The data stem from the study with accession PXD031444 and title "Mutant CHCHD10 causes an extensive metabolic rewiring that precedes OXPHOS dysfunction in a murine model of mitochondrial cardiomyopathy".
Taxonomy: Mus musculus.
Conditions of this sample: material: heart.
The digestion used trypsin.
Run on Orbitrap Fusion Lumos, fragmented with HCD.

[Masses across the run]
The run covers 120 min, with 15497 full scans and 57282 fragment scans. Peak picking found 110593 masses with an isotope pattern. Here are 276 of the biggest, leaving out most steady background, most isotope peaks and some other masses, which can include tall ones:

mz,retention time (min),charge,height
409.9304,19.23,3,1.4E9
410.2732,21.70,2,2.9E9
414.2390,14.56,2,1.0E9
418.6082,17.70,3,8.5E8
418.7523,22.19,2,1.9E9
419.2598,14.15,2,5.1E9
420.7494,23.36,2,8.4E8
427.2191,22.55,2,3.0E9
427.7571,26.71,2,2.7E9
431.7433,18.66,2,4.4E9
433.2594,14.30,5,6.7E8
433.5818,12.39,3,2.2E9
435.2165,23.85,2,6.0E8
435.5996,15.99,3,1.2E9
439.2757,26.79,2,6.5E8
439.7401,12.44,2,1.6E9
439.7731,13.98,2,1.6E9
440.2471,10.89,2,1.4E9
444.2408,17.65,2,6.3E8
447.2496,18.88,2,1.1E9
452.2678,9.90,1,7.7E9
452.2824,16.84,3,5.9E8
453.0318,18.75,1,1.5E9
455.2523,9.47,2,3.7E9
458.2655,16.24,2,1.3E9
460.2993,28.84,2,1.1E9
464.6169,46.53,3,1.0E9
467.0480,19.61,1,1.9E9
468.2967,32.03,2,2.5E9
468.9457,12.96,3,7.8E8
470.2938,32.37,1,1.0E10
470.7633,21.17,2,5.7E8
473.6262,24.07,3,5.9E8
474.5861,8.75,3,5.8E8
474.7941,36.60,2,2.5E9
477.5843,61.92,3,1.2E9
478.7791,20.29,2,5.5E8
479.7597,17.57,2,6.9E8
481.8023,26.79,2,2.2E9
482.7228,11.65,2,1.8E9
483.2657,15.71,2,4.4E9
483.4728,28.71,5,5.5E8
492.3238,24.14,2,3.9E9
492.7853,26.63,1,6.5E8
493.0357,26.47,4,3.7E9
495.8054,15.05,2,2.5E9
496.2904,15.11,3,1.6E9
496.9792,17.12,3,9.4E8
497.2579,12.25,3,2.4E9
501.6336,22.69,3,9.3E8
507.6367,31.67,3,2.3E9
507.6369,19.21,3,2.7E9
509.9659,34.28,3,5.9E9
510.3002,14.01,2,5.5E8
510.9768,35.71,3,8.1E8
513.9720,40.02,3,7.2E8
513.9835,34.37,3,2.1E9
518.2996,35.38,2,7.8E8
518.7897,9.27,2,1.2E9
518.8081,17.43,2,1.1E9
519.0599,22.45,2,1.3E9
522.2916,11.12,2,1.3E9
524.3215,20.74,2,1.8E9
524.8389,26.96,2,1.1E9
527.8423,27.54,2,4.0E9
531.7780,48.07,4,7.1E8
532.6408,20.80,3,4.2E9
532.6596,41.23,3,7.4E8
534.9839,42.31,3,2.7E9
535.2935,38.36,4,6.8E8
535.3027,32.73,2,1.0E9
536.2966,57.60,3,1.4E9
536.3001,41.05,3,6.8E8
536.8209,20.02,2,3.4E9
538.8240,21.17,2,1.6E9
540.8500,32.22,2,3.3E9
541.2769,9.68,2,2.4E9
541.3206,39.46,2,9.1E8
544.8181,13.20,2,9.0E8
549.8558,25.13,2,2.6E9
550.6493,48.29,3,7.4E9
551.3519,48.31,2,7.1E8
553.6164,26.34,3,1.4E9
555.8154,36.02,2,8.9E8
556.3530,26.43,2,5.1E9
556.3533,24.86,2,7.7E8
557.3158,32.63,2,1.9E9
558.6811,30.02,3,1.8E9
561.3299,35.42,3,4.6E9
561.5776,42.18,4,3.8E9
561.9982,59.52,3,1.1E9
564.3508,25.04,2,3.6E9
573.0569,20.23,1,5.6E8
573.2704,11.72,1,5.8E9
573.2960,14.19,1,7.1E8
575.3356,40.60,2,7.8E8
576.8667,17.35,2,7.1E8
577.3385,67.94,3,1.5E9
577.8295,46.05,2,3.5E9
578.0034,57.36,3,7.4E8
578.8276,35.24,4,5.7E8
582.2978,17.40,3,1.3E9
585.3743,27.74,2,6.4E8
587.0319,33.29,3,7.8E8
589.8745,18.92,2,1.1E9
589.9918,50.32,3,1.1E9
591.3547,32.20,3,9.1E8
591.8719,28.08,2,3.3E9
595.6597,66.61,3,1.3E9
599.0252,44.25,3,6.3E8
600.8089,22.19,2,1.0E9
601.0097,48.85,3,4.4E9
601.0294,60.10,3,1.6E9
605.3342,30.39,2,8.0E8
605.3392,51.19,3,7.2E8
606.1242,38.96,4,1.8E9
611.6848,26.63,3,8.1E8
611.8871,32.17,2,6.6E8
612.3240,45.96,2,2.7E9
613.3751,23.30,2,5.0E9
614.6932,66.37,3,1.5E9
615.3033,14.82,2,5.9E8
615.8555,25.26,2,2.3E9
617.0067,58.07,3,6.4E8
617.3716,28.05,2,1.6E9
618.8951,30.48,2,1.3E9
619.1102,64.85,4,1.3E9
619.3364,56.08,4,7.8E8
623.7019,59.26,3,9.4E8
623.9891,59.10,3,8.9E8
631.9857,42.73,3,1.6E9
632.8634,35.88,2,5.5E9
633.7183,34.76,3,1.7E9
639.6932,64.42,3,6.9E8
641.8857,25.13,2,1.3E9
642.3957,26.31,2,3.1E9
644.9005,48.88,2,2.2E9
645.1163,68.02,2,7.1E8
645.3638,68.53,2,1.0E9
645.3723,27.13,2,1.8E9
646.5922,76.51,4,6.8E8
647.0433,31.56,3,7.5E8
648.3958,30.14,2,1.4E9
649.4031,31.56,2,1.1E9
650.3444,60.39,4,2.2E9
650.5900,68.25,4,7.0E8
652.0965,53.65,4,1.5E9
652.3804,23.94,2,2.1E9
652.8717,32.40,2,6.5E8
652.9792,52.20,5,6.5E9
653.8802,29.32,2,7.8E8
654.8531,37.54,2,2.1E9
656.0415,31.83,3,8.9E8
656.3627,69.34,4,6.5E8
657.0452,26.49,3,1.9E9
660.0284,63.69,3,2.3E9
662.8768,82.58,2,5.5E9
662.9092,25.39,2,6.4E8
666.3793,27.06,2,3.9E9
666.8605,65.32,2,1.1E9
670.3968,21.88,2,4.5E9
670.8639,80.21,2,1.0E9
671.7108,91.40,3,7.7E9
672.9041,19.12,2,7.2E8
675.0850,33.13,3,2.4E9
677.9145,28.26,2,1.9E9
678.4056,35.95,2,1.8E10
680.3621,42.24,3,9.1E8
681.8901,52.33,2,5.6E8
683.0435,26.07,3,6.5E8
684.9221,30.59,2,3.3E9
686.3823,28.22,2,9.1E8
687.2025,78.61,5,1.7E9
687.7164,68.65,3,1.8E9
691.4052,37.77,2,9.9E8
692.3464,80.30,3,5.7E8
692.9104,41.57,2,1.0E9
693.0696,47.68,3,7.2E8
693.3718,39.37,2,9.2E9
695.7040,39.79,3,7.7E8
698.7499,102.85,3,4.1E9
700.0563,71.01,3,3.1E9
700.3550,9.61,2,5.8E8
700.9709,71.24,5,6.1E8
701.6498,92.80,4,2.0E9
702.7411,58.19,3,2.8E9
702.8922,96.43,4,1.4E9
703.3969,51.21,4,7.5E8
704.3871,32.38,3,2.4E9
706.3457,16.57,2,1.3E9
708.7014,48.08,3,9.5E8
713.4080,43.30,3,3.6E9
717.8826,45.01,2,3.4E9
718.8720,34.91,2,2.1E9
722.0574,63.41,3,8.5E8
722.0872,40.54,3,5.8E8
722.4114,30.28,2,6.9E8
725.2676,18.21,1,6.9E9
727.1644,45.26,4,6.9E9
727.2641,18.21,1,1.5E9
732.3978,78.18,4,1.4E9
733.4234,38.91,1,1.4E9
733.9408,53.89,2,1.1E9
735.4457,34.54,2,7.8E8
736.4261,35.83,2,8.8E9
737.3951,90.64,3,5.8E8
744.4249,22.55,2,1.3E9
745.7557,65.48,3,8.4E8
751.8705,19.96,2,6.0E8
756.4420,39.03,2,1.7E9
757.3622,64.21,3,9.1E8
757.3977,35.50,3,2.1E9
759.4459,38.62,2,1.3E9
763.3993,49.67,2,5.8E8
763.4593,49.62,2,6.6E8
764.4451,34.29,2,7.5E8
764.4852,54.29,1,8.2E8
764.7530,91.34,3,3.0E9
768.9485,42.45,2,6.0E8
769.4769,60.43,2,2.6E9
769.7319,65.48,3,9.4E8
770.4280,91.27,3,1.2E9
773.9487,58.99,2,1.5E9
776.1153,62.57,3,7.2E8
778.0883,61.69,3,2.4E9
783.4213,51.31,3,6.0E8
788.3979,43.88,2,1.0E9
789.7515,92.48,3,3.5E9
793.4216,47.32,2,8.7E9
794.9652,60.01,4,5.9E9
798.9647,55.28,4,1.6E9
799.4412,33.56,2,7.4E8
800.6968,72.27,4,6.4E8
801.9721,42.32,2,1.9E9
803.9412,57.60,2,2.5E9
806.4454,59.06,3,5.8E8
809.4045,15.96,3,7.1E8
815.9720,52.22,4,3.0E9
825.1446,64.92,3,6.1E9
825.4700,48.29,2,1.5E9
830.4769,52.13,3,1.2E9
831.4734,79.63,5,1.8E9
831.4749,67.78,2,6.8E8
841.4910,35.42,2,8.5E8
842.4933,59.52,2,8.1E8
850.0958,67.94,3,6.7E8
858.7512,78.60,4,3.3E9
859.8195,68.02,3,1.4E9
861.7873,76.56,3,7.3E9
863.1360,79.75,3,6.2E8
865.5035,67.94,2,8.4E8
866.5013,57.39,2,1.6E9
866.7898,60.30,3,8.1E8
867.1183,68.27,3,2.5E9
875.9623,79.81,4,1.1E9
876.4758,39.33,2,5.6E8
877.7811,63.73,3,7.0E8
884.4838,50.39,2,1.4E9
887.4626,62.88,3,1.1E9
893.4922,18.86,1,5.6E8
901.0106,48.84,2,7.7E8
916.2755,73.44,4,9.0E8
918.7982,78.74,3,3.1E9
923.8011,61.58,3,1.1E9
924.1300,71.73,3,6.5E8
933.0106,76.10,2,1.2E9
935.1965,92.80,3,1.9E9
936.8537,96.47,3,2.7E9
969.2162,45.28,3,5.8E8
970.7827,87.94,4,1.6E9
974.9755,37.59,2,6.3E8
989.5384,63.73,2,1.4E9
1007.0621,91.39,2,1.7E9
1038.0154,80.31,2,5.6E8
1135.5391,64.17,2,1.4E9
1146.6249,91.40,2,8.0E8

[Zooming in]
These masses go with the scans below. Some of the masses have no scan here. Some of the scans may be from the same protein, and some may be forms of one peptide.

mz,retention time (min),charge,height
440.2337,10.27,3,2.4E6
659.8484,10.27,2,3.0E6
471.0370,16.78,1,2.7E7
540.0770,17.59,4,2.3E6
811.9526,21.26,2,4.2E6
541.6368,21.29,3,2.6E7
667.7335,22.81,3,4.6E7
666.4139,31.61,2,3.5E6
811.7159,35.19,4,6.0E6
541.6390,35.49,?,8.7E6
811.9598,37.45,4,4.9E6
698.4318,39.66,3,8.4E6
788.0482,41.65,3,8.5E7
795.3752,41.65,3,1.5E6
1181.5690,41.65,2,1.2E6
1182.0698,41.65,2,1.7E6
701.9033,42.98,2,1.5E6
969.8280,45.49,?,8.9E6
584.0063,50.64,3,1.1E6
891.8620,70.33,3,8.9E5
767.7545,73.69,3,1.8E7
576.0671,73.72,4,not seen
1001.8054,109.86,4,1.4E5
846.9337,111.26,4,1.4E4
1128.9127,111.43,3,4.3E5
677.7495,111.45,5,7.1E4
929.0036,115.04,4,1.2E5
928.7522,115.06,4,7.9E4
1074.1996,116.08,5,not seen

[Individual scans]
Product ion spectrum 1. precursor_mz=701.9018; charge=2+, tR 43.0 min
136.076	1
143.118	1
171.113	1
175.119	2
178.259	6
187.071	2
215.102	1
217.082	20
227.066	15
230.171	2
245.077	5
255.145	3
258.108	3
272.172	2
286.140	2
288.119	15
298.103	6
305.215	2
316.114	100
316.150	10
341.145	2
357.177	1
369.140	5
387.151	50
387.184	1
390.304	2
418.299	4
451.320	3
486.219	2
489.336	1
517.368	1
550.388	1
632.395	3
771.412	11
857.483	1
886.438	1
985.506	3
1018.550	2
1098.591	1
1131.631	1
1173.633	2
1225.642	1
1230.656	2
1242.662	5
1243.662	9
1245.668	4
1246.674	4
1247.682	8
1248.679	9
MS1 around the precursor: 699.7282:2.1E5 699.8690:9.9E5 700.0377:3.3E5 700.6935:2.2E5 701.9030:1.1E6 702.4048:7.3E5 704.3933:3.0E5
Assignment: (+304.21)-LVDSGGANLPR [highly likely]
From: Methylcrotonoyl-CoA carboxylase beta chain, mitochondrial (Mccc2, Q3ULD5)
Fragment ions:
| m/z | ion |
|---|---|
| 175.12 | y1 |
| 255.15 | y2-NH3 |
| 272.17 | y2 |
| 305.22 | intact tag |
| 390.30 | a1 |
| 418.30 | b1 |
| 517.37 | b2 |
| 632.40 | b3 |
| 771.41 | y8 |
| 886.44 | y9 |
| 985.51 | y10 |
| 1018.55 | b8 |
| 1131.63 | b9 |

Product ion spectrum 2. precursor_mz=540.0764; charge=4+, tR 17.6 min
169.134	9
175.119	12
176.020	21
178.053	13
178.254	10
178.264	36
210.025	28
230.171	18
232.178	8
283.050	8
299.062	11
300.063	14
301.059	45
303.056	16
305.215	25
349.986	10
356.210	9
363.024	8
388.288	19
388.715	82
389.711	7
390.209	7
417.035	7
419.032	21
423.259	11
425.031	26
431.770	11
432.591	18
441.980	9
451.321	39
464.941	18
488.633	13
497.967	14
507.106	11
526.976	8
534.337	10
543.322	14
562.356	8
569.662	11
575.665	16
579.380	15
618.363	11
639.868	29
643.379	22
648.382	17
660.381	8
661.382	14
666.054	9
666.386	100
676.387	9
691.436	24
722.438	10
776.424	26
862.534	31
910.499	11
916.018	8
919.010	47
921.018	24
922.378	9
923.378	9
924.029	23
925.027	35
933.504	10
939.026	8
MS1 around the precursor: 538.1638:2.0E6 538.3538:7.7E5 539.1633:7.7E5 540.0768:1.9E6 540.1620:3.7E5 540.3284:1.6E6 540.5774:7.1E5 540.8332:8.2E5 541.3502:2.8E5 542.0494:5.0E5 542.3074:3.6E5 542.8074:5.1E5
Assignment: (+304.21)-READSK(+304.21)PVSQK(+304.21) [almost certain]
From: BAG family molecular chaperone regulator 3 (Bag3, Q9JLV1)
Fragment ions:
| m/z | ion |
|---|---|
| 305.22 | intact tag |
| 388.72 | b4++ |
| 423.26 | y5-NH3++ |
| 431.77 | y5++ |
| 432.59 | b6+++ |
| 451.32 | y1 |
| 464.94 | b7+++ |
| 497.97 | b8+++ |
| 526.98 | b9+++ |
| 569.66 | b10+++ |
| 579.38 | y2 |
| 639.87 | b6-NH3++ |
| 648.38 | b6++ |
| 691.44 | y7++ |
| 776.42 | b4 |
| 862.53 | y5 |

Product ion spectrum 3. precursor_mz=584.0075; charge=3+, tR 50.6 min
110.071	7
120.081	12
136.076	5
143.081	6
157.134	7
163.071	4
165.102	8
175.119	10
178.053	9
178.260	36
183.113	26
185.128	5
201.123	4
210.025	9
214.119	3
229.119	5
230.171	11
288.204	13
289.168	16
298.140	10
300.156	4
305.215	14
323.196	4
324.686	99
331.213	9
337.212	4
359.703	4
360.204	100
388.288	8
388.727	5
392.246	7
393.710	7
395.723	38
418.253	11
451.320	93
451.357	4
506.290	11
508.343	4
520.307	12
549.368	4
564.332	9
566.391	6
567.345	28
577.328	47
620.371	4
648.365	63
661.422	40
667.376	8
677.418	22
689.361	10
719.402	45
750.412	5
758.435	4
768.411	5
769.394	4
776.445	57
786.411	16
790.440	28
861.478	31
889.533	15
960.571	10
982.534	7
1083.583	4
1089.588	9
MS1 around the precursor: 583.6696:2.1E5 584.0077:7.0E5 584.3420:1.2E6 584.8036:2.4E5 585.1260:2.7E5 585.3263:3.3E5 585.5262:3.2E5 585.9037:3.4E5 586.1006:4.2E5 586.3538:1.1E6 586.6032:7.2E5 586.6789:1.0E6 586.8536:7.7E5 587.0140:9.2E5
Assignment: no peptide assigned

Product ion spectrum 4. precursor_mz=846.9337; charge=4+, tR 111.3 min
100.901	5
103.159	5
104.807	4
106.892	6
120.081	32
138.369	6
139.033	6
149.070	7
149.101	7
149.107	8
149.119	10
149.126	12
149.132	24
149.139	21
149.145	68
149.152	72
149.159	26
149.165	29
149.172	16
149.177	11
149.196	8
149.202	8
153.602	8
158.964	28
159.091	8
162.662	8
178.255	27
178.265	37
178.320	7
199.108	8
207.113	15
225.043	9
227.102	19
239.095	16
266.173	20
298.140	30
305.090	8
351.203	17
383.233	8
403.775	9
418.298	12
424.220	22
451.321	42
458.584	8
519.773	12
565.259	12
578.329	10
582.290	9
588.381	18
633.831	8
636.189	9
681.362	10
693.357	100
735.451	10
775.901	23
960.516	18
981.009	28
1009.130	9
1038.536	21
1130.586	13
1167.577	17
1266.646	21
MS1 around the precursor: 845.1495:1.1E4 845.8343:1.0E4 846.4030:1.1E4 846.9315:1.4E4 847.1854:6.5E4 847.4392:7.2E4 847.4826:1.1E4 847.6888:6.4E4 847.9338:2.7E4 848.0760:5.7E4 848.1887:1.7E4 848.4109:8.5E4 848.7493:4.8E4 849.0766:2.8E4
Assignment: (+304.21)-IC(+57.02)DPGLTSFEPEALGNLVEGMDFHK(+304.21) [almost certain]
From: Calcium/calmodulin-dependent protein kinase type II subunit gamma (Camk2g, Q923T9)
Fragment ions:
| m/z | ion |
|---|---|
| 120.08 | immonium F |
| 298.14 | PEA internal |
| 418.30 | b1 |
| 451.32 | y1 |
| 519.77 | y6++ |
| 578.33 | b2 |
| 582.29 | PEALGN internal |
| 588.38 | y2 |
| 633.83 | y8++ |
| 681.36 | y9-H2O++ |
| 693.36 | b3 |
| 735.45 | y3 |
| 775.90 | y11++ |
| 960.52 | b6 |
| 981.01 | y15++ |
| 1038.54 | y6 |
| 1130.59 | b8-H2O |
| 1167.58 | y7 |
| 1266.65 | y8 |

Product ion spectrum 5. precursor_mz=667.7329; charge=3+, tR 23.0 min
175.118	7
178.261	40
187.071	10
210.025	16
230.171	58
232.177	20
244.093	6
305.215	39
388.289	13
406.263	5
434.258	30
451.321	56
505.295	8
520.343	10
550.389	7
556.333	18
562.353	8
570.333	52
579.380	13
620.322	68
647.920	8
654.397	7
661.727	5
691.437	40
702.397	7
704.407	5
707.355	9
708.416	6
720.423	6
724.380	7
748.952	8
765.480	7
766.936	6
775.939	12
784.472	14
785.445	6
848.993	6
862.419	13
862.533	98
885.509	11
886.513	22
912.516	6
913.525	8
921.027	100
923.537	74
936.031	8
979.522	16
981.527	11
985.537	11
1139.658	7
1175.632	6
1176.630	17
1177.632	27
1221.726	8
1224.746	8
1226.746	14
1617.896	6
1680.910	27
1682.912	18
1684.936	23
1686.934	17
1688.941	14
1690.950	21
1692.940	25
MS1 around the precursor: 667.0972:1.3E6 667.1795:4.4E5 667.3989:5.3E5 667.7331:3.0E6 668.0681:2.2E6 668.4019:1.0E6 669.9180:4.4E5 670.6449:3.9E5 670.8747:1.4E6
Relative to scan 2, the neutral mass is about 156.10 Da lighter. Recurring here: that scan's y1, y2, y5 and y7++. Moved by the same mass, divided by the ion's charge: scan 2's b4 to 620.32 (b3 here), b6++ to 570.33 (b5++ here).
Assignment: (+304.21)-EADSK(+304.21)PVSQK(+304.21) [almost certain]
From: BAG family molecular chaperone regulator 3 (Bag3, Q9JLV1)
Fragment ions:
| m/z | ion |
|---|---|
| 305.22 | intact tag |
| 406.26 | a1 |
| 434.26 | b1 |
| 451.32 | y1 |
| 505.30 | b2 |
| 562.35 | y2-NH3 |
| 570.33 | b5++ |
| 579.38 | y2 |
| 620.32 | b3 |
| 647.92 | y6++ |
| 661.73 | precursor-H2O+++ |
| 691.44 | y7++ |
| 707.36 | b4 |
| 748.95 | y8++ |
| 765.48 | y4 |
| 766.94 | b9-H2O++ |
| 775.94 | b9++ |
| 784.47 | y9++ |
| 862.53 | y5 |
| 1139.66 | b5 |

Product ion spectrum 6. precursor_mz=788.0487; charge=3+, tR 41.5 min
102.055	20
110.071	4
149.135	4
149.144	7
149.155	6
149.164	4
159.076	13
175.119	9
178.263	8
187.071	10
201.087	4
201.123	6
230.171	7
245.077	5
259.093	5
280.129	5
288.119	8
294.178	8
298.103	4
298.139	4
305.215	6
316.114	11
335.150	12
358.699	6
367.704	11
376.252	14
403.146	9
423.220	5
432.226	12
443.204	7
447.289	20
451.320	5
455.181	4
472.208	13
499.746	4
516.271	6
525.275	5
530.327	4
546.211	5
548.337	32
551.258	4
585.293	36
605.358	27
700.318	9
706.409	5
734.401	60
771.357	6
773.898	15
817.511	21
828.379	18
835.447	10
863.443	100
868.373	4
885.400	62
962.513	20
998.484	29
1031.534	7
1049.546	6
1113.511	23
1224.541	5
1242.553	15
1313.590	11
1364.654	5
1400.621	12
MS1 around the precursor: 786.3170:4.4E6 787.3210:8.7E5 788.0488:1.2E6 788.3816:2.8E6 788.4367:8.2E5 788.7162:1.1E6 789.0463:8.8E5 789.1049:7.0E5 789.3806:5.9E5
Assignment: (+304.21)-AATGEEVSAEDLGGADLHC(+57.02)R [almost certain]
From: Methylcrotonoyl-CoA carboxylase beta chain, mitochondrial (Mccc2, Q3ULD5)
Fragment ions:
| m/z | ion |
|---|---|
| 102.06 | immonium E |
| 110.07 | immonium H |
| 159.08 | TG internal |
| 175.12 | y1 |
| 187.07 | GE internal |
| 201.09 | AE internal |
| 245.08 | ED internal |
| 259.09 | EE internal |
| 288.12 | TGE internal |
| 298.10 | GEE-H2O internal |
| 305.22 | intact tag |
| 316.11 | GEE internal |
| 335.15 | y2 |
| 376.25 | b1 |
| 403.15 | SAED internal |
| 443.20 | y8++ |
| 447.29 | b2 |
| 455.18 | y3-NH3 |
| 472.21 | y3 |
| 499.75 | y9++ |
| 530.33 | b3-H2O |
| 548.34 | b3 |
| 585.29 | y4 |
| 605.36 | b4 |
| 700.32 | y5 |
| 706.41 | a5 |
| 734.40 | b5 |
| 771.36 | y6 |
| 828.38 | y7 |
| 835.45 | a6 |
| 863.44 | b6 |
| 868.37 | y8-NH3 |
| 885.40 | y8 |
| 962.51 | b7 |
| 998.48 | y9 |
| 1031.53 | b8-H2O |
| 1049.55 | b8 |
| 1113.51 | y10 |
| 1224.54 | y11-H2O |
| 1242.55 | y11 |
| 1313.59 | y12 |
| 1364.65 | b11 |
| 1400.62 | y13 |

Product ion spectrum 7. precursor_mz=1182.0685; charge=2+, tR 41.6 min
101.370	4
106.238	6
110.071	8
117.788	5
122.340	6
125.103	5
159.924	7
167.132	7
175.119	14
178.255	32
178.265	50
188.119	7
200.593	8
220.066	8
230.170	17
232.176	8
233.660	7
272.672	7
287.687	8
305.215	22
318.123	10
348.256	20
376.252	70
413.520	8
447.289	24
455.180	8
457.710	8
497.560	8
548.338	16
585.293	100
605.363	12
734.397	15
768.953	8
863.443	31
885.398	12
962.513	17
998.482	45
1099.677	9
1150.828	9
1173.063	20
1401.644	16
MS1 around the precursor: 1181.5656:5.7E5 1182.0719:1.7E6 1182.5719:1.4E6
Assignment: (+304.21)-AATGEEVSAEDLGGADLHC(+57.02)R isolated at M+1 [almost certain]
From: Methylcrotonoyl-CoA carboxylase beta chain, mitochondrial (Mccc2, Q3ULD5)
Fragment ions:
| m/z | ion |
|---|---|
| 110.07 | immonium H |
| 175.12 | y1 |
| 305.22 | intact tag |
| 318.12 | y2-NH3 |
| 348.26 | a1 |
| 376.25 | b1 |
| 447.29 | b2 |
| 455.18 | y3-NH3 |
| 548.34 | b3 |
| 585.29 | y4 |
| 605.36 | b4 |
| 734.40 | b5 |
| 863.44 | b6 |
| 885.40 | y8 |
| 962.51 | b7 |
| 998.48 | y9 |
| 1173.06 | precursor-NH3++ |

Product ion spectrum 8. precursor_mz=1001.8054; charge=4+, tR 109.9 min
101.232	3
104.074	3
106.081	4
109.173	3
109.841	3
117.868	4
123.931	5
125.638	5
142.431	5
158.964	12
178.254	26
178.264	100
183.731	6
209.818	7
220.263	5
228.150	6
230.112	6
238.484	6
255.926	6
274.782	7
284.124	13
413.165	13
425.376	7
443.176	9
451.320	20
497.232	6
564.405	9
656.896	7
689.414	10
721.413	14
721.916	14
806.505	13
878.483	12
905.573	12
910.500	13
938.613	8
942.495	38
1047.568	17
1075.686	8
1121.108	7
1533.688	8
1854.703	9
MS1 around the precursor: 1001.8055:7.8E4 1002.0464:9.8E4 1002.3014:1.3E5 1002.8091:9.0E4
Assignment: (+304.21)-K(+304.21)M(+15.99)DVTIEPSEEPLFPADELYGIVGANLK(+304.21) [highly likely]
From: Methylcrotonoyl-CoA carboxylase beta chain, mitochondrial (Mccc2, Q3ULD5)
Fragment ions:
| m/z | ion |
|---|---|
| 284.12 | PAD internal |
| 413.17 | PADE internal |
| 443.18 | EPSE internal |
| 451.32 | y1 |
| 564.41 | y2 |
| 656.90 | b6++ |
| 721.41 | b7++ |
| 721.92 | b7++ M+1 |
| 806.51 | y5 |
| 905.57 | y6 |
| 942.50 | b11++ |
| 1047.57 | b13++ |
| 1075.69 | y8 |
| 1121.11 | b14++ |

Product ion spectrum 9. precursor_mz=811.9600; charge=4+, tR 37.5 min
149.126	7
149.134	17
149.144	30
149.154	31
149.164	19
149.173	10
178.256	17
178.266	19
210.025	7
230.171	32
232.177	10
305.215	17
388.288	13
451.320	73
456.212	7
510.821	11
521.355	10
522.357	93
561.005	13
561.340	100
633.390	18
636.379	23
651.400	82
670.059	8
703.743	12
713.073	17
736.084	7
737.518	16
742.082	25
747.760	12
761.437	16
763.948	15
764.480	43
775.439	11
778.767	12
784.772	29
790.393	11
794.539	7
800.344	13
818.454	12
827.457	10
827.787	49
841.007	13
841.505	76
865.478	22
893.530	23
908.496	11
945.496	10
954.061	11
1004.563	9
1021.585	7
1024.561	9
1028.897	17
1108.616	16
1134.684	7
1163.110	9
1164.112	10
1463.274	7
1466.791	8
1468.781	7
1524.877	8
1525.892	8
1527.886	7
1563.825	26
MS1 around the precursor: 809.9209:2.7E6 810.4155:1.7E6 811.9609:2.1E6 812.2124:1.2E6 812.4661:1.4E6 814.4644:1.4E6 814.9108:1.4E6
Assignment: (+304.21)-K(+304.21)GPENK(+304.21)DPQTESQQ(+0.98)LEAK(+304.21) [highly likely]
From: BAG family molecular chaperone regulator 3 (Bag3, Q9JLV1)
Fragment ions:
| m/z | ion |
|---|---|
| 305.22 | intact tag |
| 451.32 | y1 |
| 456.21 | PQTE internal |
| 510.82 | b4++ |
| 522.36 | y2 |
| 561.34 | b7+++ |
| 633.39 | y3-H2O |
| 636.38 | b9+++ |
| 651.40 | y3 |
| 670.06 | b10+++ |
| 713.07 | b11+++ |
| 737.52 | b1 |
| 742.08 | b12+++ |
| 764.48 | y4 |
| 784.77 | b13+++ |
| 794.54 | b2 |
| 827.79 | b14+++ |
| 841.51 | b7++ |
| 865.48 | b15+++ |
| 893.53 | y5 |
| 908.50 | b16+++ |
| 954.06 | b9++ |
| 1004.56 | y6-NH3 |
| 1021.59 | y6 |
| 1108.62 | y7 |
| 1134.68 | b5 |
| 1563.83 | y11 |

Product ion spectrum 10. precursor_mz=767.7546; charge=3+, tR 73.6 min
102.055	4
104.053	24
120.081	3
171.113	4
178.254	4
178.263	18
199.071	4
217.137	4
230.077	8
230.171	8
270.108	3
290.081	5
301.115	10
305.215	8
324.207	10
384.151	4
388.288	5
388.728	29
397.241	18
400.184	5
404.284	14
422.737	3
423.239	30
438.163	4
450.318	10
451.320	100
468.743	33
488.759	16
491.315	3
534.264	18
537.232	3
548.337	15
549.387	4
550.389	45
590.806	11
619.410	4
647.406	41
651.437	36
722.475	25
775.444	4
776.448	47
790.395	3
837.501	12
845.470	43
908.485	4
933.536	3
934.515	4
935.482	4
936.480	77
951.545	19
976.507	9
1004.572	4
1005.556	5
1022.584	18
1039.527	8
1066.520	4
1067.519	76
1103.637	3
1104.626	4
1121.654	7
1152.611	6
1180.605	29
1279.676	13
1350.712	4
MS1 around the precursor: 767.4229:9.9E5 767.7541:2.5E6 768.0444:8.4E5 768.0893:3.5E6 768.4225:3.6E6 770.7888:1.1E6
Assignment: (+304.21)-VSGVEC(+57.02)MIVANDATVK(+304.21) [almost certain]
From: Methylcrotonoyl-CoA carboxylase beta chain, mitochondrial (Mccc2, Q3ULD5)
Fragment ions:
| m/z | ion |
|---|---|
| 102.06 | immonium E |
| 104.05 | immonium M |
| 171.11 | VA internal |
| 230.08 | ND internal |
| 290.08 | EC(+57.02) internal |
| 301.12 | AND internal |
| 305.22 | intact tag |
| 400.18 | VAND internal |
| 404.28 | b1 |
| 451.32 | y1 |
| 491.32 | b2 |
| 548.34 | b3 |
| 550.39 | y2 |
| 619.41 | a4 |
| 647.41 | b4 |
| 651.44 | y3 |
| 722.48 | y4 |
| 776.45 | b5 |
| 837.50 | y5 |
| 908.49 | a6 |
| 933.54 | y6-H2O |
| 934.52 | y6-NH3 |
| 936.48 | b6 |
| 951.55 | y6 |
| 1004.57 | y7-H2O |
| 1005.56 | y7-NH3 |
| 1022.58 | y7 |
| 1039.53 | a7 |
| 1067.52 | b7 |
| 1103.64 | y8-H2O |
| 1104.63 | y8-NH3 |
| 1121.65 | y8 |
| 1152.61 | a8 |
| 1180.61 | b8 |
| 1279.68 | b9 |
| 1350.71 | b10 |

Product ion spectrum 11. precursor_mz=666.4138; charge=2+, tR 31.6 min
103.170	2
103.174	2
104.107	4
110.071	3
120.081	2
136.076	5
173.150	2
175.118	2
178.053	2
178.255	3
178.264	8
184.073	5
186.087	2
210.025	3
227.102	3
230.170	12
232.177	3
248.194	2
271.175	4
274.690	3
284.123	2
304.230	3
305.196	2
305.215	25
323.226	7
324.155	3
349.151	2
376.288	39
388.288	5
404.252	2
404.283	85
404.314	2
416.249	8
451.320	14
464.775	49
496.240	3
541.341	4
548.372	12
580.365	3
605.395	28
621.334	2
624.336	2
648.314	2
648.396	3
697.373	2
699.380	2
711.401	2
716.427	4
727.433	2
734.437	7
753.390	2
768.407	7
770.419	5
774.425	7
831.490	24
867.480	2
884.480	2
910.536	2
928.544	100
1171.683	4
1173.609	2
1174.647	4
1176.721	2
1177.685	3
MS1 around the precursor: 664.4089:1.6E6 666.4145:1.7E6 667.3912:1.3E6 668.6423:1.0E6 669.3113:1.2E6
Assignment: (+304.21)-VPPEGPK(+304.21) [almost certain]
From: BAG family molecular chaperone regulator 3 (Bag3, Q9JLV1)
Fragment ions:
| m/z | ion |
|---|---|
| 227.10 | PE internal |
| 284.12 | PEG internal |
| 305.22 | intact tag |
| 324.16 | PPE internal |
| 376.29 | a1 |
| 404.28 | b1 |
| 416.25 | y5++ |
| 451.32 | y1 |
| 464.78 | y6++ |
| 548.37 | y2 |
| 605.40 | y3 |
| 716.43 | y4-H2O |
| 727.43 | b4 |
| 734.44 | y4 |
| 831.49 | y5 |
| 910.54 | y6-H2O |
| 928.54 | y6 |

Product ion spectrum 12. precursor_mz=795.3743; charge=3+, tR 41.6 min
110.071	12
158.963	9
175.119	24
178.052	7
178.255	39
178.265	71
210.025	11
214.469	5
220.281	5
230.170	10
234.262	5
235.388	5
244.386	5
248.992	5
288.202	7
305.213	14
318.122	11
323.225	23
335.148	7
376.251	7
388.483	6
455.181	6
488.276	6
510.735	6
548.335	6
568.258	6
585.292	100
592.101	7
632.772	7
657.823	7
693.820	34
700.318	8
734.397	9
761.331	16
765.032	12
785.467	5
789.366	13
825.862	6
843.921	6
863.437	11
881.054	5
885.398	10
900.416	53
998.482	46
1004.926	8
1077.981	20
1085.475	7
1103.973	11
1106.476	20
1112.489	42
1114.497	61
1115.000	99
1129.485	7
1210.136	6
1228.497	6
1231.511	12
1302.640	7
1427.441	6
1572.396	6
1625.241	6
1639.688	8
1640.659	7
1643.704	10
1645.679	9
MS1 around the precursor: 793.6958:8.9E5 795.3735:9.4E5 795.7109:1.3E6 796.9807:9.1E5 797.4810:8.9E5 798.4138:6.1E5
Relative to scan 6, this peptide measures about 21.98 Da heavier. Recurring here: scan 6's b5, b6, y1, y2, y4, y5, y8 and y9.
Assignment: (+304.21)-AATGEEVSAEDLGGADLHC(+57.02)R and a sodium ion in place of a proton (+21.982 Da), position not fixed by the fragments [highly likely]
From: Methylcrotonoyl-CoA carboxylase beta chain, mitochondrial (Mccc2, Q3ULD5)
Fragment ions:
| m/z | ion |
|---|---|
| 110.07 | immonium H |
| 175.12 | y1 |
| 305.21 | intact tag |
| 318.12 | y2-NH3 |
| 335.15 | y2 |
| 376.25 | b1 |
| 455.18 | y3-NH3 |
| 548.34 | b3 |
| 585.29 | y4 |
| 632.77 | y11++ |
| 700.32 | y5 |
| 734.40 | b5 |
| 761.33 | y14++ |
| 789.37 | precursor-H2O+++ |
| 825.86 | y15++ |
| 863.44 | b6 |
| 885.40 | y8 |
| 998.48 | y9 |
| 1004.93 | y19++ |

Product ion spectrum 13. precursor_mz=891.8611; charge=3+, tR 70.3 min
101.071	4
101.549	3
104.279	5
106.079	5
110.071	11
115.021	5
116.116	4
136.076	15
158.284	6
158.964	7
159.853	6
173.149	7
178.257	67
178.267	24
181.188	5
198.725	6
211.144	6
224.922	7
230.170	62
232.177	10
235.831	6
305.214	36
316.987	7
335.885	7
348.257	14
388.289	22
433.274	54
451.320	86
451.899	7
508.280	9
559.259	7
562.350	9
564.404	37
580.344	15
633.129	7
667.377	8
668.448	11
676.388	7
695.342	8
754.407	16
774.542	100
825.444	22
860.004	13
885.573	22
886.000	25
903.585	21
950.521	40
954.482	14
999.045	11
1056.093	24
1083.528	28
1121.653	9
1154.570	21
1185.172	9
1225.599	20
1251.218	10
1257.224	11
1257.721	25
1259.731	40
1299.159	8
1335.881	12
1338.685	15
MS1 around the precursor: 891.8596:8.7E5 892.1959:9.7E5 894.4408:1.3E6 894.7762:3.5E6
Assignment: (+304.21)-QFSSAEEAALK(+304.21)EPIIK(+304.21) [almost certain]
From: Methylcrotonoyl-CoA carboxylase beta chain, mitochondrial (Mccc2, Q3ULD5)
Fragment ions:
| m/z | ion |
|---|---|
| 101.07 | immonium Q |
| 211.14 | PI internal |
| 305.21 | intact tag |
| 433.27 | b1 |
| 451.32 | y1 |
| 562.35 | K(+304.21)E internal |
| 564.40 | y2 |
| 580.34 | b2 |
| 667.38 | b3 |
| 668.45 | y6++ |
| 754.41 | b4 |
| 774.54 | y4 |
| 825.44 | b5 |
| 885.57 | y5-H2O |
| 886.00 | b11++ |
| 903.59 | y5 |
| 950.52 | b12++ |
| 954.48 | b6 |
| 999.05 | b13++ |
| 1083.53 | b7 |
| 1154.57 | b8 |
| 1225.60 | b9 |
| 1335.88 | y6 |
| 1338.69 | b10 |

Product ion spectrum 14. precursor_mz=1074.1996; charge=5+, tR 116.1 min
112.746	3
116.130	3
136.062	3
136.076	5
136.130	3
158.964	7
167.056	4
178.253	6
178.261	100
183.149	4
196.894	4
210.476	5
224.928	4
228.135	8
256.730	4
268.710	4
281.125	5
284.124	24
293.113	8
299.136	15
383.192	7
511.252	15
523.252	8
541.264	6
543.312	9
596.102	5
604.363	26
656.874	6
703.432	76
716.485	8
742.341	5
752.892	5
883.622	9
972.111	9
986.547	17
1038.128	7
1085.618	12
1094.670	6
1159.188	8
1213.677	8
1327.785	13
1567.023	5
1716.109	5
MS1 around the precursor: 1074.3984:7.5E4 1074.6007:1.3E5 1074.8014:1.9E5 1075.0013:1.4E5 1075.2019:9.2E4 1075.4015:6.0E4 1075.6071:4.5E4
Assignment: (+304.21)-AIDVPGQVQVYELQPSNLEAEQPLQEIMGAVVADK(+304.21)DK(+304.21)K(+304.21) [about even]
From: BAG family molecular chaperone regulator 3 (Bag3, Q9JLV1), if the peptide is right
Fragment ions:
| m/z | ion |
|---|---|
| 136.08 | immonium Y |
| 228.14 | GAV internal |
| 281.13 | PSN-H2O internal |
| 299.14 | PSN internal |
| 541.26 | PSNLE internal |
| 604.36 | b3 |
| 703.43 | b4 |
| 883.62 | y2 |
| 972.11 | y10++ |
| 1327.79 | y16++ |

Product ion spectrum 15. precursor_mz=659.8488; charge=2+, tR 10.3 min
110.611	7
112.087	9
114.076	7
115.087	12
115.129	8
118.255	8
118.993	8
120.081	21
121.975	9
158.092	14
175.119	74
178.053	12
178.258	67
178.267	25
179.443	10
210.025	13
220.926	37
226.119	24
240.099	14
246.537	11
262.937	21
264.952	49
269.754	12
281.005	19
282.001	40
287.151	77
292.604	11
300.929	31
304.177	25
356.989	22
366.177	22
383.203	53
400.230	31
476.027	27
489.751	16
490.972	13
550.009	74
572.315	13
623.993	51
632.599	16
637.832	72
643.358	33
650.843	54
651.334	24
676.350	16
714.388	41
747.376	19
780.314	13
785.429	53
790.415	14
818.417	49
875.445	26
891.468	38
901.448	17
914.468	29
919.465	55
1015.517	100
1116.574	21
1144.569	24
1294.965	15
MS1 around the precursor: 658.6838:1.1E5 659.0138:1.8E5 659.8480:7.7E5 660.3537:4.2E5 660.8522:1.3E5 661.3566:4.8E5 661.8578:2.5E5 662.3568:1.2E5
Assignment: FRTEAAAATPQR [almost certain]
From: BAG family molecular chaperone regulator 3 (Bag3, Q9JLV1)
Fragment ions:
| m/z | ion |
|---|---|
| 112.09 | immonium R-NH3 |
| 120.08 | immonium F |
| 158.09 | y1-NH3 |
| 175.12 | y1 |
| 226.12 | PQ internal |
| 287.15 | b2-NH3 |
| 304.18 | b2 |
| 383.20 | y3-NH3 |
| 400.23 | y3 |
| 572.32 | y5 |
| 643.36 | y6 |
| 650.84 | precursor-H2O++ |
| 651.33 | precursor-NH3++ |
| 714.39 | y7 |
| 747.38 | b7 |
| 785.43 | y8 |
| 790.42 | a8 |
| 818.42 | b8 |
| 891.47 | a9 |
| 901.45 | b9-H2O |
| 914.47 | y9 |
| 919.47 | b9 |
| 1015.52 | y10 |
| 1116.57 | a11 |
| 1144.57 | b11 |

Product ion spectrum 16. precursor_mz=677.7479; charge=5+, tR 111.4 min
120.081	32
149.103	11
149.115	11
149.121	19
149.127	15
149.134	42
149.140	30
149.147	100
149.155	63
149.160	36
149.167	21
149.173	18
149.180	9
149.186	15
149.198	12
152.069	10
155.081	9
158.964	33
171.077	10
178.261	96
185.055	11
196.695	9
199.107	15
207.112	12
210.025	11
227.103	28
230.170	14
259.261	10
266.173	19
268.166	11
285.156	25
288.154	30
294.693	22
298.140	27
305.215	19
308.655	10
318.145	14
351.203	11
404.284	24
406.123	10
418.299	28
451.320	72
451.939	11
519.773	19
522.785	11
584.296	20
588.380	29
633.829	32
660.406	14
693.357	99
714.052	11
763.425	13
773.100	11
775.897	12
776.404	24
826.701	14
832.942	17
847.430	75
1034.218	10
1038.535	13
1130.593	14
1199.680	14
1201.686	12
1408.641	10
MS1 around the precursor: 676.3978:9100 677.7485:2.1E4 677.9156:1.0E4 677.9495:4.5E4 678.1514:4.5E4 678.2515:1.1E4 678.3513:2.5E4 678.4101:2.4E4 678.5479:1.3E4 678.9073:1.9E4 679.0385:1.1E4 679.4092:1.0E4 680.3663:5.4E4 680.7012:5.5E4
Same neutral mass as scan 4, at another charge and at about the same time. The peaks in common include scan 4's b1, b3, y1, y2, y6, y6++, y8++ and y11++.
Assignment: (+304.21)-IC(+57.02)DPGLTSFEPEALGNLVEGMDFHK(+304.21) [highly likely]
From: Calcium/calmodulin-dependent protein kinase type II subunit gamma (Camk2g, Q923T9)
Fragment ions:
| m/z | ion |
|---|---|
| 120.08 | immonium F |
| 268.17 | PGL internal |
| 285.16 | LGN internal |
| 294.69 | y2++ |
| 298.14 | PEA internal |
| 305.22 | intact tag |
| 418.30 | b1 |
| 451.32 | y1 |
| 519.77 | y6++ |
| 584.30 | y7++ |
| 588.38 | y2 |
| 633.83 | y8++ |
| 693.36 | b3 |
| 775.90 | y11++ |
| 847.43 | b5 |
| 1038.54 | y6 |
| 1130.59 | b8-H2O |

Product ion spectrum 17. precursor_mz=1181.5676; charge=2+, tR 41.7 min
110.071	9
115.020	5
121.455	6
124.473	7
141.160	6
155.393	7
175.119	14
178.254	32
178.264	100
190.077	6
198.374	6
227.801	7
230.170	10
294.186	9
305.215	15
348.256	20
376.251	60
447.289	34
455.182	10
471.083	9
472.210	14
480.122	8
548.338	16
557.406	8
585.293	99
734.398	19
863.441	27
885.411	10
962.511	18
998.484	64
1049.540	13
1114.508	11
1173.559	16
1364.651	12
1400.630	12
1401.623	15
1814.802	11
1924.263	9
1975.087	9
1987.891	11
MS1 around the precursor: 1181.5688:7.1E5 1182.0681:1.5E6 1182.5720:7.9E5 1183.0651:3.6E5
The same neutral mass as scan 6, in a different charge state and at about the same time. Recurring here: scan 6's b8, b11, y1, y3, y4, y8, y9 and y13.
Assignment: (+304.21)-AATGEEVSAEDLGGADLHC(+57.02)R [almost certain]
From: Methylcrotonoyl-CoA carboxylase beta chain, mitochondrial (Mccc2, Q3ULD5)
Fragment ions:
| m/z | ion |
|---|---|
| 110.07 | immonium H |
| 175.12 | y1 |
| 305.22 | intact tag |
| 348.26 | a1 |
| 376.25 | b1 |
| 447.29 | b2 |
| 455.18 | y3-NH3 |
| 472.21 | y3 |
| 548.34 | b3 |
| 585.29 | y4 |
| 734.40 | b5 |
| 863.44 | b6 |
| 885.41 | y8 |
| 962.51 | b7 |
| 998.48 | y9 |
| 1049.54 | b8 |
| 1364.65 | b11 |
| 1400.63 | y13 |
| 1401.62 | y13 M+1 |
| 1814.80 | y17 |

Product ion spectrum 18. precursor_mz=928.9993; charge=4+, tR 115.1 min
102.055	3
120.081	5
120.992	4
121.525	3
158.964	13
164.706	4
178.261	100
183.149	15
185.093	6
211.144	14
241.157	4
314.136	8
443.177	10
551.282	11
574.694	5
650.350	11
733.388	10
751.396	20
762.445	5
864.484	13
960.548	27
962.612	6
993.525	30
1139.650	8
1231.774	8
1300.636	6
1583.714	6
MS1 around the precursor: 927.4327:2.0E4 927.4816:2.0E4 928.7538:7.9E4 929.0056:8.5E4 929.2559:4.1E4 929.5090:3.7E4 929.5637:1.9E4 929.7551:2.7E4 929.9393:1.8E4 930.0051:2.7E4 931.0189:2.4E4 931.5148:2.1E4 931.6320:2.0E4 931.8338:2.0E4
Assignment: (+304.21)-MDVTIEPSEEPLFPADELYGIVGANLK(+304.21)R isolated at M+1 [highly likely]
From: Methylcrotonoyl-CoA carboxylase beta chain, mitochondrial (Mccc2, Q3ULD5)
Fragment ions:
| m/z | ion |
|---|---|
| 102.06 | immonium E |
| 120.08 | immonium F |
| 314.14 | EPS internal |
| 443.18 | EPSE internal |
| 551.28 | b2 |
| 650.35 | b3 |
| 733.39 | b4-H2O |
| 751.40 | b4 |
| 864.48 | b5 |
| 960.55 | y15++ |
| 962.61 | y6 |
| 993.53 | b6 |
| 1231.77 | y9 |

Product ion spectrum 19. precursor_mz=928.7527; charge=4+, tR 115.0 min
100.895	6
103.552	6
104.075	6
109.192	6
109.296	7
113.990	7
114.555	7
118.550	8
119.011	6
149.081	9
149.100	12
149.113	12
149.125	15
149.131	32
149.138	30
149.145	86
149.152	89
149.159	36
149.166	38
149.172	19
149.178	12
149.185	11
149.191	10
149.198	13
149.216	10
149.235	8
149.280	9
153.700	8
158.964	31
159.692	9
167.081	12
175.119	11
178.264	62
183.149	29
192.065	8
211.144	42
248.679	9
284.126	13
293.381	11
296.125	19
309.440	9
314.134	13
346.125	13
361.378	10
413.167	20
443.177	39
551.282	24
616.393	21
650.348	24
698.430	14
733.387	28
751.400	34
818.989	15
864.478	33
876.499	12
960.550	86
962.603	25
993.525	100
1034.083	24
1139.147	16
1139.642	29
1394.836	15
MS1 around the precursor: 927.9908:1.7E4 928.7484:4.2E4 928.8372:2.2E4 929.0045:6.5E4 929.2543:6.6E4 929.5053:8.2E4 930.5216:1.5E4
Assignment: (+304.21)-MDVTIEPSEEPLFPADELYGIVGANLK(+304.21)R [almost certain]
From: Methylcrotonoyl-CoA carboxylase beta chain, mitochondrial (Mccc2, Q3ULD5)
Fragment ions:
| m/z | ion |
|---|---|
| 175.12 | y1 |
| 284.13 | PAD internal |
| 296.13 | EPS-H2O internal |
| 314.13 | EPS internal |
| 346.13 | SEE internal |
| 413.17 | PADE internal |
| 443.18 | EPSE internal |
| 551.28 | b2 |
| 616.39 | y9++ |
| 650.35 | b3 |
| 733.39 | b4-H2O |
| 751.40 | b4 |
| 818.99 | y12++ |
| 864.48 | b5 |
| 876.50 | y13++ |
| 960.55 | y15++ |
| 962.60 | y6 |
| 993.53 | b6 |
| 1034.08 | y16++ |
| 1139.15 | y18++ |
| 1139.64 | y18++ M+1 |
| 1394.84 | y10 |

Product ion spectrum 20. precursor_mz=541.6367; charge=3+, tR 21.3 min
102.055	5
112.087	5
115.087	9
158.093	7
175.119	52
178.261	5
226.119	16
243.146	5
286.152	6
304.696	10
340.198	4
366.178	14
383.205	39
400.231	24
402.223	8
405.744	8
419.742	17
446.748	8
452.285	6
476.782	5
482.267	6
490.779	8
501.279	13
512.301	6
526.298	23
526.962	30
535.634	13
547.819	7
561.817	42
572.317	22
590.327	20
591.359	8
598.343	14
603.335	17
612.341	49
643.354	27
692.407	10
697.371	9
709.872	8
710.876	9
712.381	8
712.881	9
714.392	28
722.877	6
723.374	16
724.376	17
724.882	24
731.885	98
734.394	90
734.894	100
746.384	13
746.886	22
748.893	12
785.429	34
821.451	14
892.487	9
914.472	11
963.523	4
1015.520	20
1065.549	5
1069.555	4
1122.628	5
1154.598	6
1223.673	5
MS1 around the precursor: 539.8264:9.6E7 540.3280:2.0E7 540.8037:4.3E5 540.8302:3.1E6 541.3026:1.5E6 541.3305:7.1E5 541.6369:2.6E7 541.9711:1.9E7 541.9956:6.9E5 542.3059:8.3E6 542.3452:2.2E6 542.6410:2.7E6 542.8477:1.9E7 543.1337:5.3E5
Compared with scan 15, this peptide measures about 304.21 Da heavier. The peaks in common include scan 15's y1, y3, y5, y6, y7, y8, y9 and y10. Shifted by that mass: that scan's b8 to 1122.63, b9 to 1223.67.
Assignment: (+304.21)-FRTEAAAATPQR [almost certain]
From: BAG family molecular chaperone regulator 3 (Bag3, Q9JLV1)
Fragment ions:
| m/z | ion |
|---|---|
| 102.06 | immonium E |
| 112.09 | immonium R-NH3 |
| 158.09 | y1-NH3 |
| 175.12 | y1 |
| 226.12 | PQ internal |
| 286.15 | y2-NH3 |
| 304.70 | b2++ |
| 383.21 | y3-NH3 |
| 400.23 | y3 |
| 419.74 | b4++ |
| 446.75 | b5-NH3++ |
| 452.29 | b1 |
| 482.27 | b6-NH3++ |
| 490.78 | b6++ |
| 501.28 | y4 |
| 526.30 | b7++ |
| 535.63 | precursor-H2O+++ |
| 561.82 | b8++ |
| 572.32 | y5 |
| 591.36 | b2-NH3 |
| 603.34 | b9-H2O++ |
| 612.34 | b9++ |
| 643.35 | y6 |
| 692.41 | b3-NH3 |
| 697.37 | y7-NH3 |
| 714.39 | y7 |
| 785.43 | y8 |
| 821.45 | b4-NH3 |
| 892.49 | b5-NH3 |
| 914.47 | y9 |
| 963.52 | b6-NH3 |
| 1015.52 | y10 |
| 1122.63 | b8 |
| 1154.60 | y11-NH3 |
| 1223.67 | b9 |

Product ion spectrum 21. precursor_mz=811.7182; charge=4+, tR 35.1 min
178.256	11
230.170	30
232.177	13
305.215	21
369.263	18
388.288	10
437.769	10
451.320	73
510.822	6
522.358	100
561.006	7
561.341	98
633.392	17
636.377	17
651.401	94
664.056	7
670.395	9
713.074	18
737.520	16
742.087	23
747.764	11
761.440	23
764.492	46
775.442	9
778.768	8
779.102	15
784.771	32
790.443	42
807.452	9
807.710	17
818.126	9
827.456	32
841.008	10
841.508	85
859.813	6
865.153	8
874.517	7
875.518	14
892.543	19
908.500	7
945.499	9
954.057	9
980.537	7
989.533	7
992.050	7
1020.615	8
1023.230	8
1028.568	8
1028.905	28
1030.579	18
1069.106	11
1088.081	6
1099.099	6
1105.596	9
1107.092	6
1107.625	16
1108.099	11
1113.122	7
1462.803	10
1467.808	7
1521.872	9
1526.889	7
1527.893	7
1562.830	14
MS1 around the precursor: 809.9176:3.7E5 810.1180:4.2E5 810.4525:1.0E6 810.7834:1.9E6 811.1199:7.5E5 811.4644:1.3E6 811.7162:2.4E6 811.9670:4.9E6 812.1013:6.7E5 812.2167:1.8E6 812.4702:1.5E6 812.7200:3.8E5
Compared with scan 9, this peptide measures about 0.97 Da lighter. The peaks in common include that scan's b9+++, b11+++, b12+++, b13+++, y1, y2, y3 and y4. Moved by the same mass, divided by the ion's charge: scan 9's b14+++ to 827.46, b15+++ to 865.15, y5 to 892.54, y7 to 1107.63, y11 to 1562.83.
Assignment: (+304.21)-K(+304.21)GPENK(+304.21)DPQTESQQLEAK(+304.21) [almost certain]
From: BAG family molecular chaperone regulator 3 (Bag3, Q9JLV1)
Fragment ions:
| m/z | ion |
|---|---|
| 305.22 | intact tag |
| 369.26 | b1++ |
| 437.77 | y5-H2O++ |
| 451.32 | y1 |
| 510.82 | b4++ |
| 522.36 | y2 |
| 561.34 | b7+++ |
| 633.39 | y3-H2O |
| 636.38 | b9+++ |
| 651.40 | y3 |
| 713.07 | b11+++ |
| 737.52 | b1 |
| 742.09 | b12+++ |
| 764.49 | y4 |
| 784.77 | b13+++ |
| 807.45 | precursor-NH3++++ |
| 807.71 | precursor-NH3++++ M+1 |
| 827.46 | b14+++ |
| 841.51 | b7++ |
| 865.15 | b15+++ |
| 875.52 | y5-NH3 |
| 892.54 | y5 |
| 954.06 | b9++ |
| 1069.11 | b11++ |
| 1107.63 | y7 |
| 1562.83 | y11 |

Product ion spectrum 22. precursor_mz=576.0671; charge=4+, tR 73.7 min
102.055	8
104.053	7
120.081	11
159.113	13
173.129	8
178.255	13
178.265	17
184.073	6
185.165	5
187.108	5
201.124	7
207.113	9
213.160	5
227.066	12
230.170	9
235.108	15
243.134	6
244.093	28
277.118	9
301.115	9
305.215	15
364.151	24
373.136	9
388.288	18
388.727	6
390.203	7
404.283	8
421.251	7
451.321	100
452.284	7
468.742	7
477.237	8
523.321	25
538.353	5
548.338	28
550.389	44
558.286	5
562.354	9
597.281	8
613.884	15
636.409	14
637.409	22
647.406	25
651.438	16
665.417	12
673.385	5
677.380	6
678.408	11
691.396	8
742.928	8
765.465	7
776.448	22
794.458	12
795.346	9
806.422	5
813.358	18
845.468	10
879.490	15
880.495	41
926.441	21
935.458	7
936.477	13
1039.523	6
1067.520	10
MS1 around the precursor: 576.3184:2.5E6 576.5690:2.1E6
Same neutral mass as scan 10, at another charge and at about the same time. The peaks in common include that scan's b3, b4, b5, b6, b7, y1, y2 and y3.
Assignment: (+304.21)-VSGVEC(+57.02)MIVANDATVK(+304.21) [almost certain]
From: Methylcrotonoyl-CoA carboxylase beta chain, mitochondrial (Mccc2, Q3ULD5)
Fragment ions:
| m/z | ion |
|---|---|
| 102.06 | immonium E |
| 104.05 | immonium M |
| 301.12 | AND internal |
| 305.22 | intact tag |
| 404.28 | b1 |
| 451.32 | y1 |
| 548.34 | b3 |
| 550.39 | y2 |
| 647.41 | b4 |
| 651.44 | y3 |
| 776.45 | b5 |
| 936.48 | b6 |
| 1039.52 | a7 |
| 1067.52 | b7 |

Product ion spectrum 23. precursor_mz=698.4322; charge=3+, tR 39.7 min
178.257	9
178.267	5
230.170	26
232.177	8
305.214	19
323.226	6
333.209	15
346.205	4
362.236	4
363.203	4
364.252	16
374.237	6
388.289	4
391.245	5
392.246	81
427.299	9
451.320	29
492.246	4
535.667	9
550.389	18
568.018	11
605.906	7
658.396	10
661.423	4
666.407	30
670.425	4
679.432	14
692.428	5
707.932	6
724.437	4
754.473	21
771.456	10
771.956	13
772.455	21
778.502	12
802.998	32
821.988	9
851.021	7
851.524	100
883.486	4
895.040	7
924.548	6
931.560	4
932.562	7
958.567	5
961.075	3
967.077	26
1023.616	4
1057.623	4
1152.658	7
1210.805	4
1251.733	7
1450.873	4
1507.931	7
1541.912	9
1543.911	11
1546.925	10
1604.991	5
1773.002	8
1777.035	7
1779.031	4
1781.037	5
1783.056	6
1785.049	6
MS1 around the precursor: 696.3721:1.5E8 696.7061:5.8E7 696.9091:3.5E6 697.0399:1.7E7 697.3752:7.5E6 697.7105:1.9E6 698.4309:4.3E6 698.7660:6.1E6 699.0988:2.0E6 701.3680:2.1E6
Assignment: (+304.21)-SPPPAEK(+304.21)VEVK(+304.21) [almost certain]
From: BAG family molecular chaperone regulator 3 (Bag3, Q9JLV1)
Fragment ions:
| m/z | ion |
|---|---|
| 305.21 | intact tag |
| 363.20 | PPPA internal |
| 364.25 | a1 |
| 392.25 | b1 |
| 451.32 | y1 |
| 492.25 | PPPAE internal |
| 535.67 | y9+++ |
| 550.39 | y2 |
| 568.02 | y10+++ |
| 605.91 | y5++ |
| 658.40 | b7++ |
| 661.42 | y3-H2O |
| 670.43 | y6++ |
| 679.43 | y3 |
| 692.43 | precursor-H2O+++ |
| 707.93 | b8++ |
| 754.47 | y8++ |
| 772.46 | b9++ |
| 778.50 | y4 |
| 803.00 | y9++ |
| 821.99 | b10++ |
| 851.52 | y10++ |
| 883.49 | b6 |
| 924.55 | PPPAEK(+304.21) internal |
| 1210.81 | y5 |
| 1507.93 | y8 |
| 1543.91 | b9 |
| 1604.99 | y9 |

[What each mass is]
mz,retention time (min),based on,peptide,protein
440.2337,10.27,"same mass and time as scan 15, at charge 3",FRTEAAAATPQR,Bag3
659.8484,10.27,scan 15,FRTEAAAATPQR,Bag3
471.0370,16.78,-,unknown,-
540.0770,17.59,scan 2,(+304.21)-READSK(+304.21)PVSQK(+304.21),Bag3
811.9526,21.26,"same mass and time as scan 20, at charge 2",(+304.21)-FRTEAAAATPQR,Bag3
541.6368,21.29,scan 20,(+304.21)-FRTEAAAATPQR,Bag3
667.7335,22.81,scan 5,(+304.21)-EADSK(+304.21)PVSQK(+304.21),Bag3
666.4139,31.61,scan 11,(+304.21)-VPPEGPK(+304.21),Bag3
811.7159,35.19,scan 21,(+304.21)-K(+304.21)GPENK(+304.21)DPQTESQQLEAK(+304.21),Bag3
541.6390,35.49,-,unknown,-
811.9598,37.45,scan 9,(+304.21)-K(+304.21)GPENK(+304.21)DPQTESQQ(+0.98)LEAK(+304.21),Bag3
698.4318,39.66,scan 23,(+304.21)-SPPPAEK(+304.21)VEVK(+304.21),Bag3
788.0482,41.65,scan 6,(+304.21)-AATGEEVSAEDLGGADLHC(+57.02)R,Mccc2
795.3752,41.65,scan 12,(+304.21)-AATGEEVSAEDLGGADLHC(+57.02)R + a sodium ion in place of a proton (+21.982 Da) (site open),Mccc2
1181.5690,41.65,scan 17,(+304.21)-AATGEEVSAEDLGGADLHC(+57.02)R,Mccc2
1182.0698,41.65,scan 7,(+304.21)-AATGEEVSAEDLGGADLHC(+57.02)R isolated at M+1,Mccc2
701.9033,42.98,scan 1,(+304.21)-LVDSGGANLPR,Mccc2
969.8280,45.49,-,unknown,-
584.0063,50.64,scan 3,unknown,-
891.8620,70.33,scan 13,(+304.21)-QFSSAEEAALK(+304.21)EPIIK(+304.21),Mccc2
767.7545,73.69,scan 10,(+304.21)-VSGVEC(+57.02)MIVANDATVK(+304.21),Mccc2
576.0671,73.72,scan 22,(+304.21)-VSGVEC(+57.02)MIVANDATVK(+304.21),Mccc2
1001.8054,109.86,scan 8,(+304.21)-K(+304.21)M(+15.99)DVTIEPSEEPLFPADELYGIVGANLK(+304.21),Mccc2
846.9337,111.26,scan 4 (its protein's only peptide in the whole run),(+304.21)-IC(+57.02)DPGLTSFEPEALGNLVEGMDFHK(+304.21),Camk2g (rests on one peptide)
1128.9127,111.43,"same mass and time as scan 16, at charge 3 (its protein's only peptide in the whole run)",(+304.21)-IC(+57.02)DPGLTSFEPEALGNLVEGMDFHK(+304.21),Camk2g (rests on one peptide)
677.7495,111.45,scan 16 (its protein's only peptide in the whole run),(+304.21)-IC(+57.02)DPGLTSFEPEALGNLVEGMDFHK(+304.21),Camk2g (rests on one peptide)
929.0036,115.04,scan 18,(+304.21)-MDVTIEPSEEPLFPADELYGIVGANLK(+304.21)R isolated at M+1,Mccc2
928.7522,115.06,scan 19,(+304.21)-MDVTIEPSEEPLFPADELYGIVGANLK(+304.21)R,Mccc2
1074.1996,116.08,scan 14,(+304.21)-AIDVPGQVQVYELQPSNLEAEQPLQEIMGAVVADK(+304.21)DK(+304.21)K(+304.21) (uncertain),"Bag3, if the peptide is right"

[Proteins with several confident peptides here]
- Scans 1, 6, 7, 8, 10, 12, 13, 17, 18, 19 and 22: 6 peptides of Methylcrotonoyl-CoA carboxylase beta chain, mitochondrial (Mccc2, Q3ULD5). These scans cover residues 126-141, 170-180, 249-268, 299-327 and 496-511 of its 563 residues.
- Scans 2, 5, 9, 11, 15, 20, 21 and 23: 6 peptides of BAG family molecular chaperone regulator 3 (Bag3, Q9JLV1). These scans cover residues 56-62, 124-135, 349-370 and 540-557 of its 577 residues. Scan 14 may belong here too.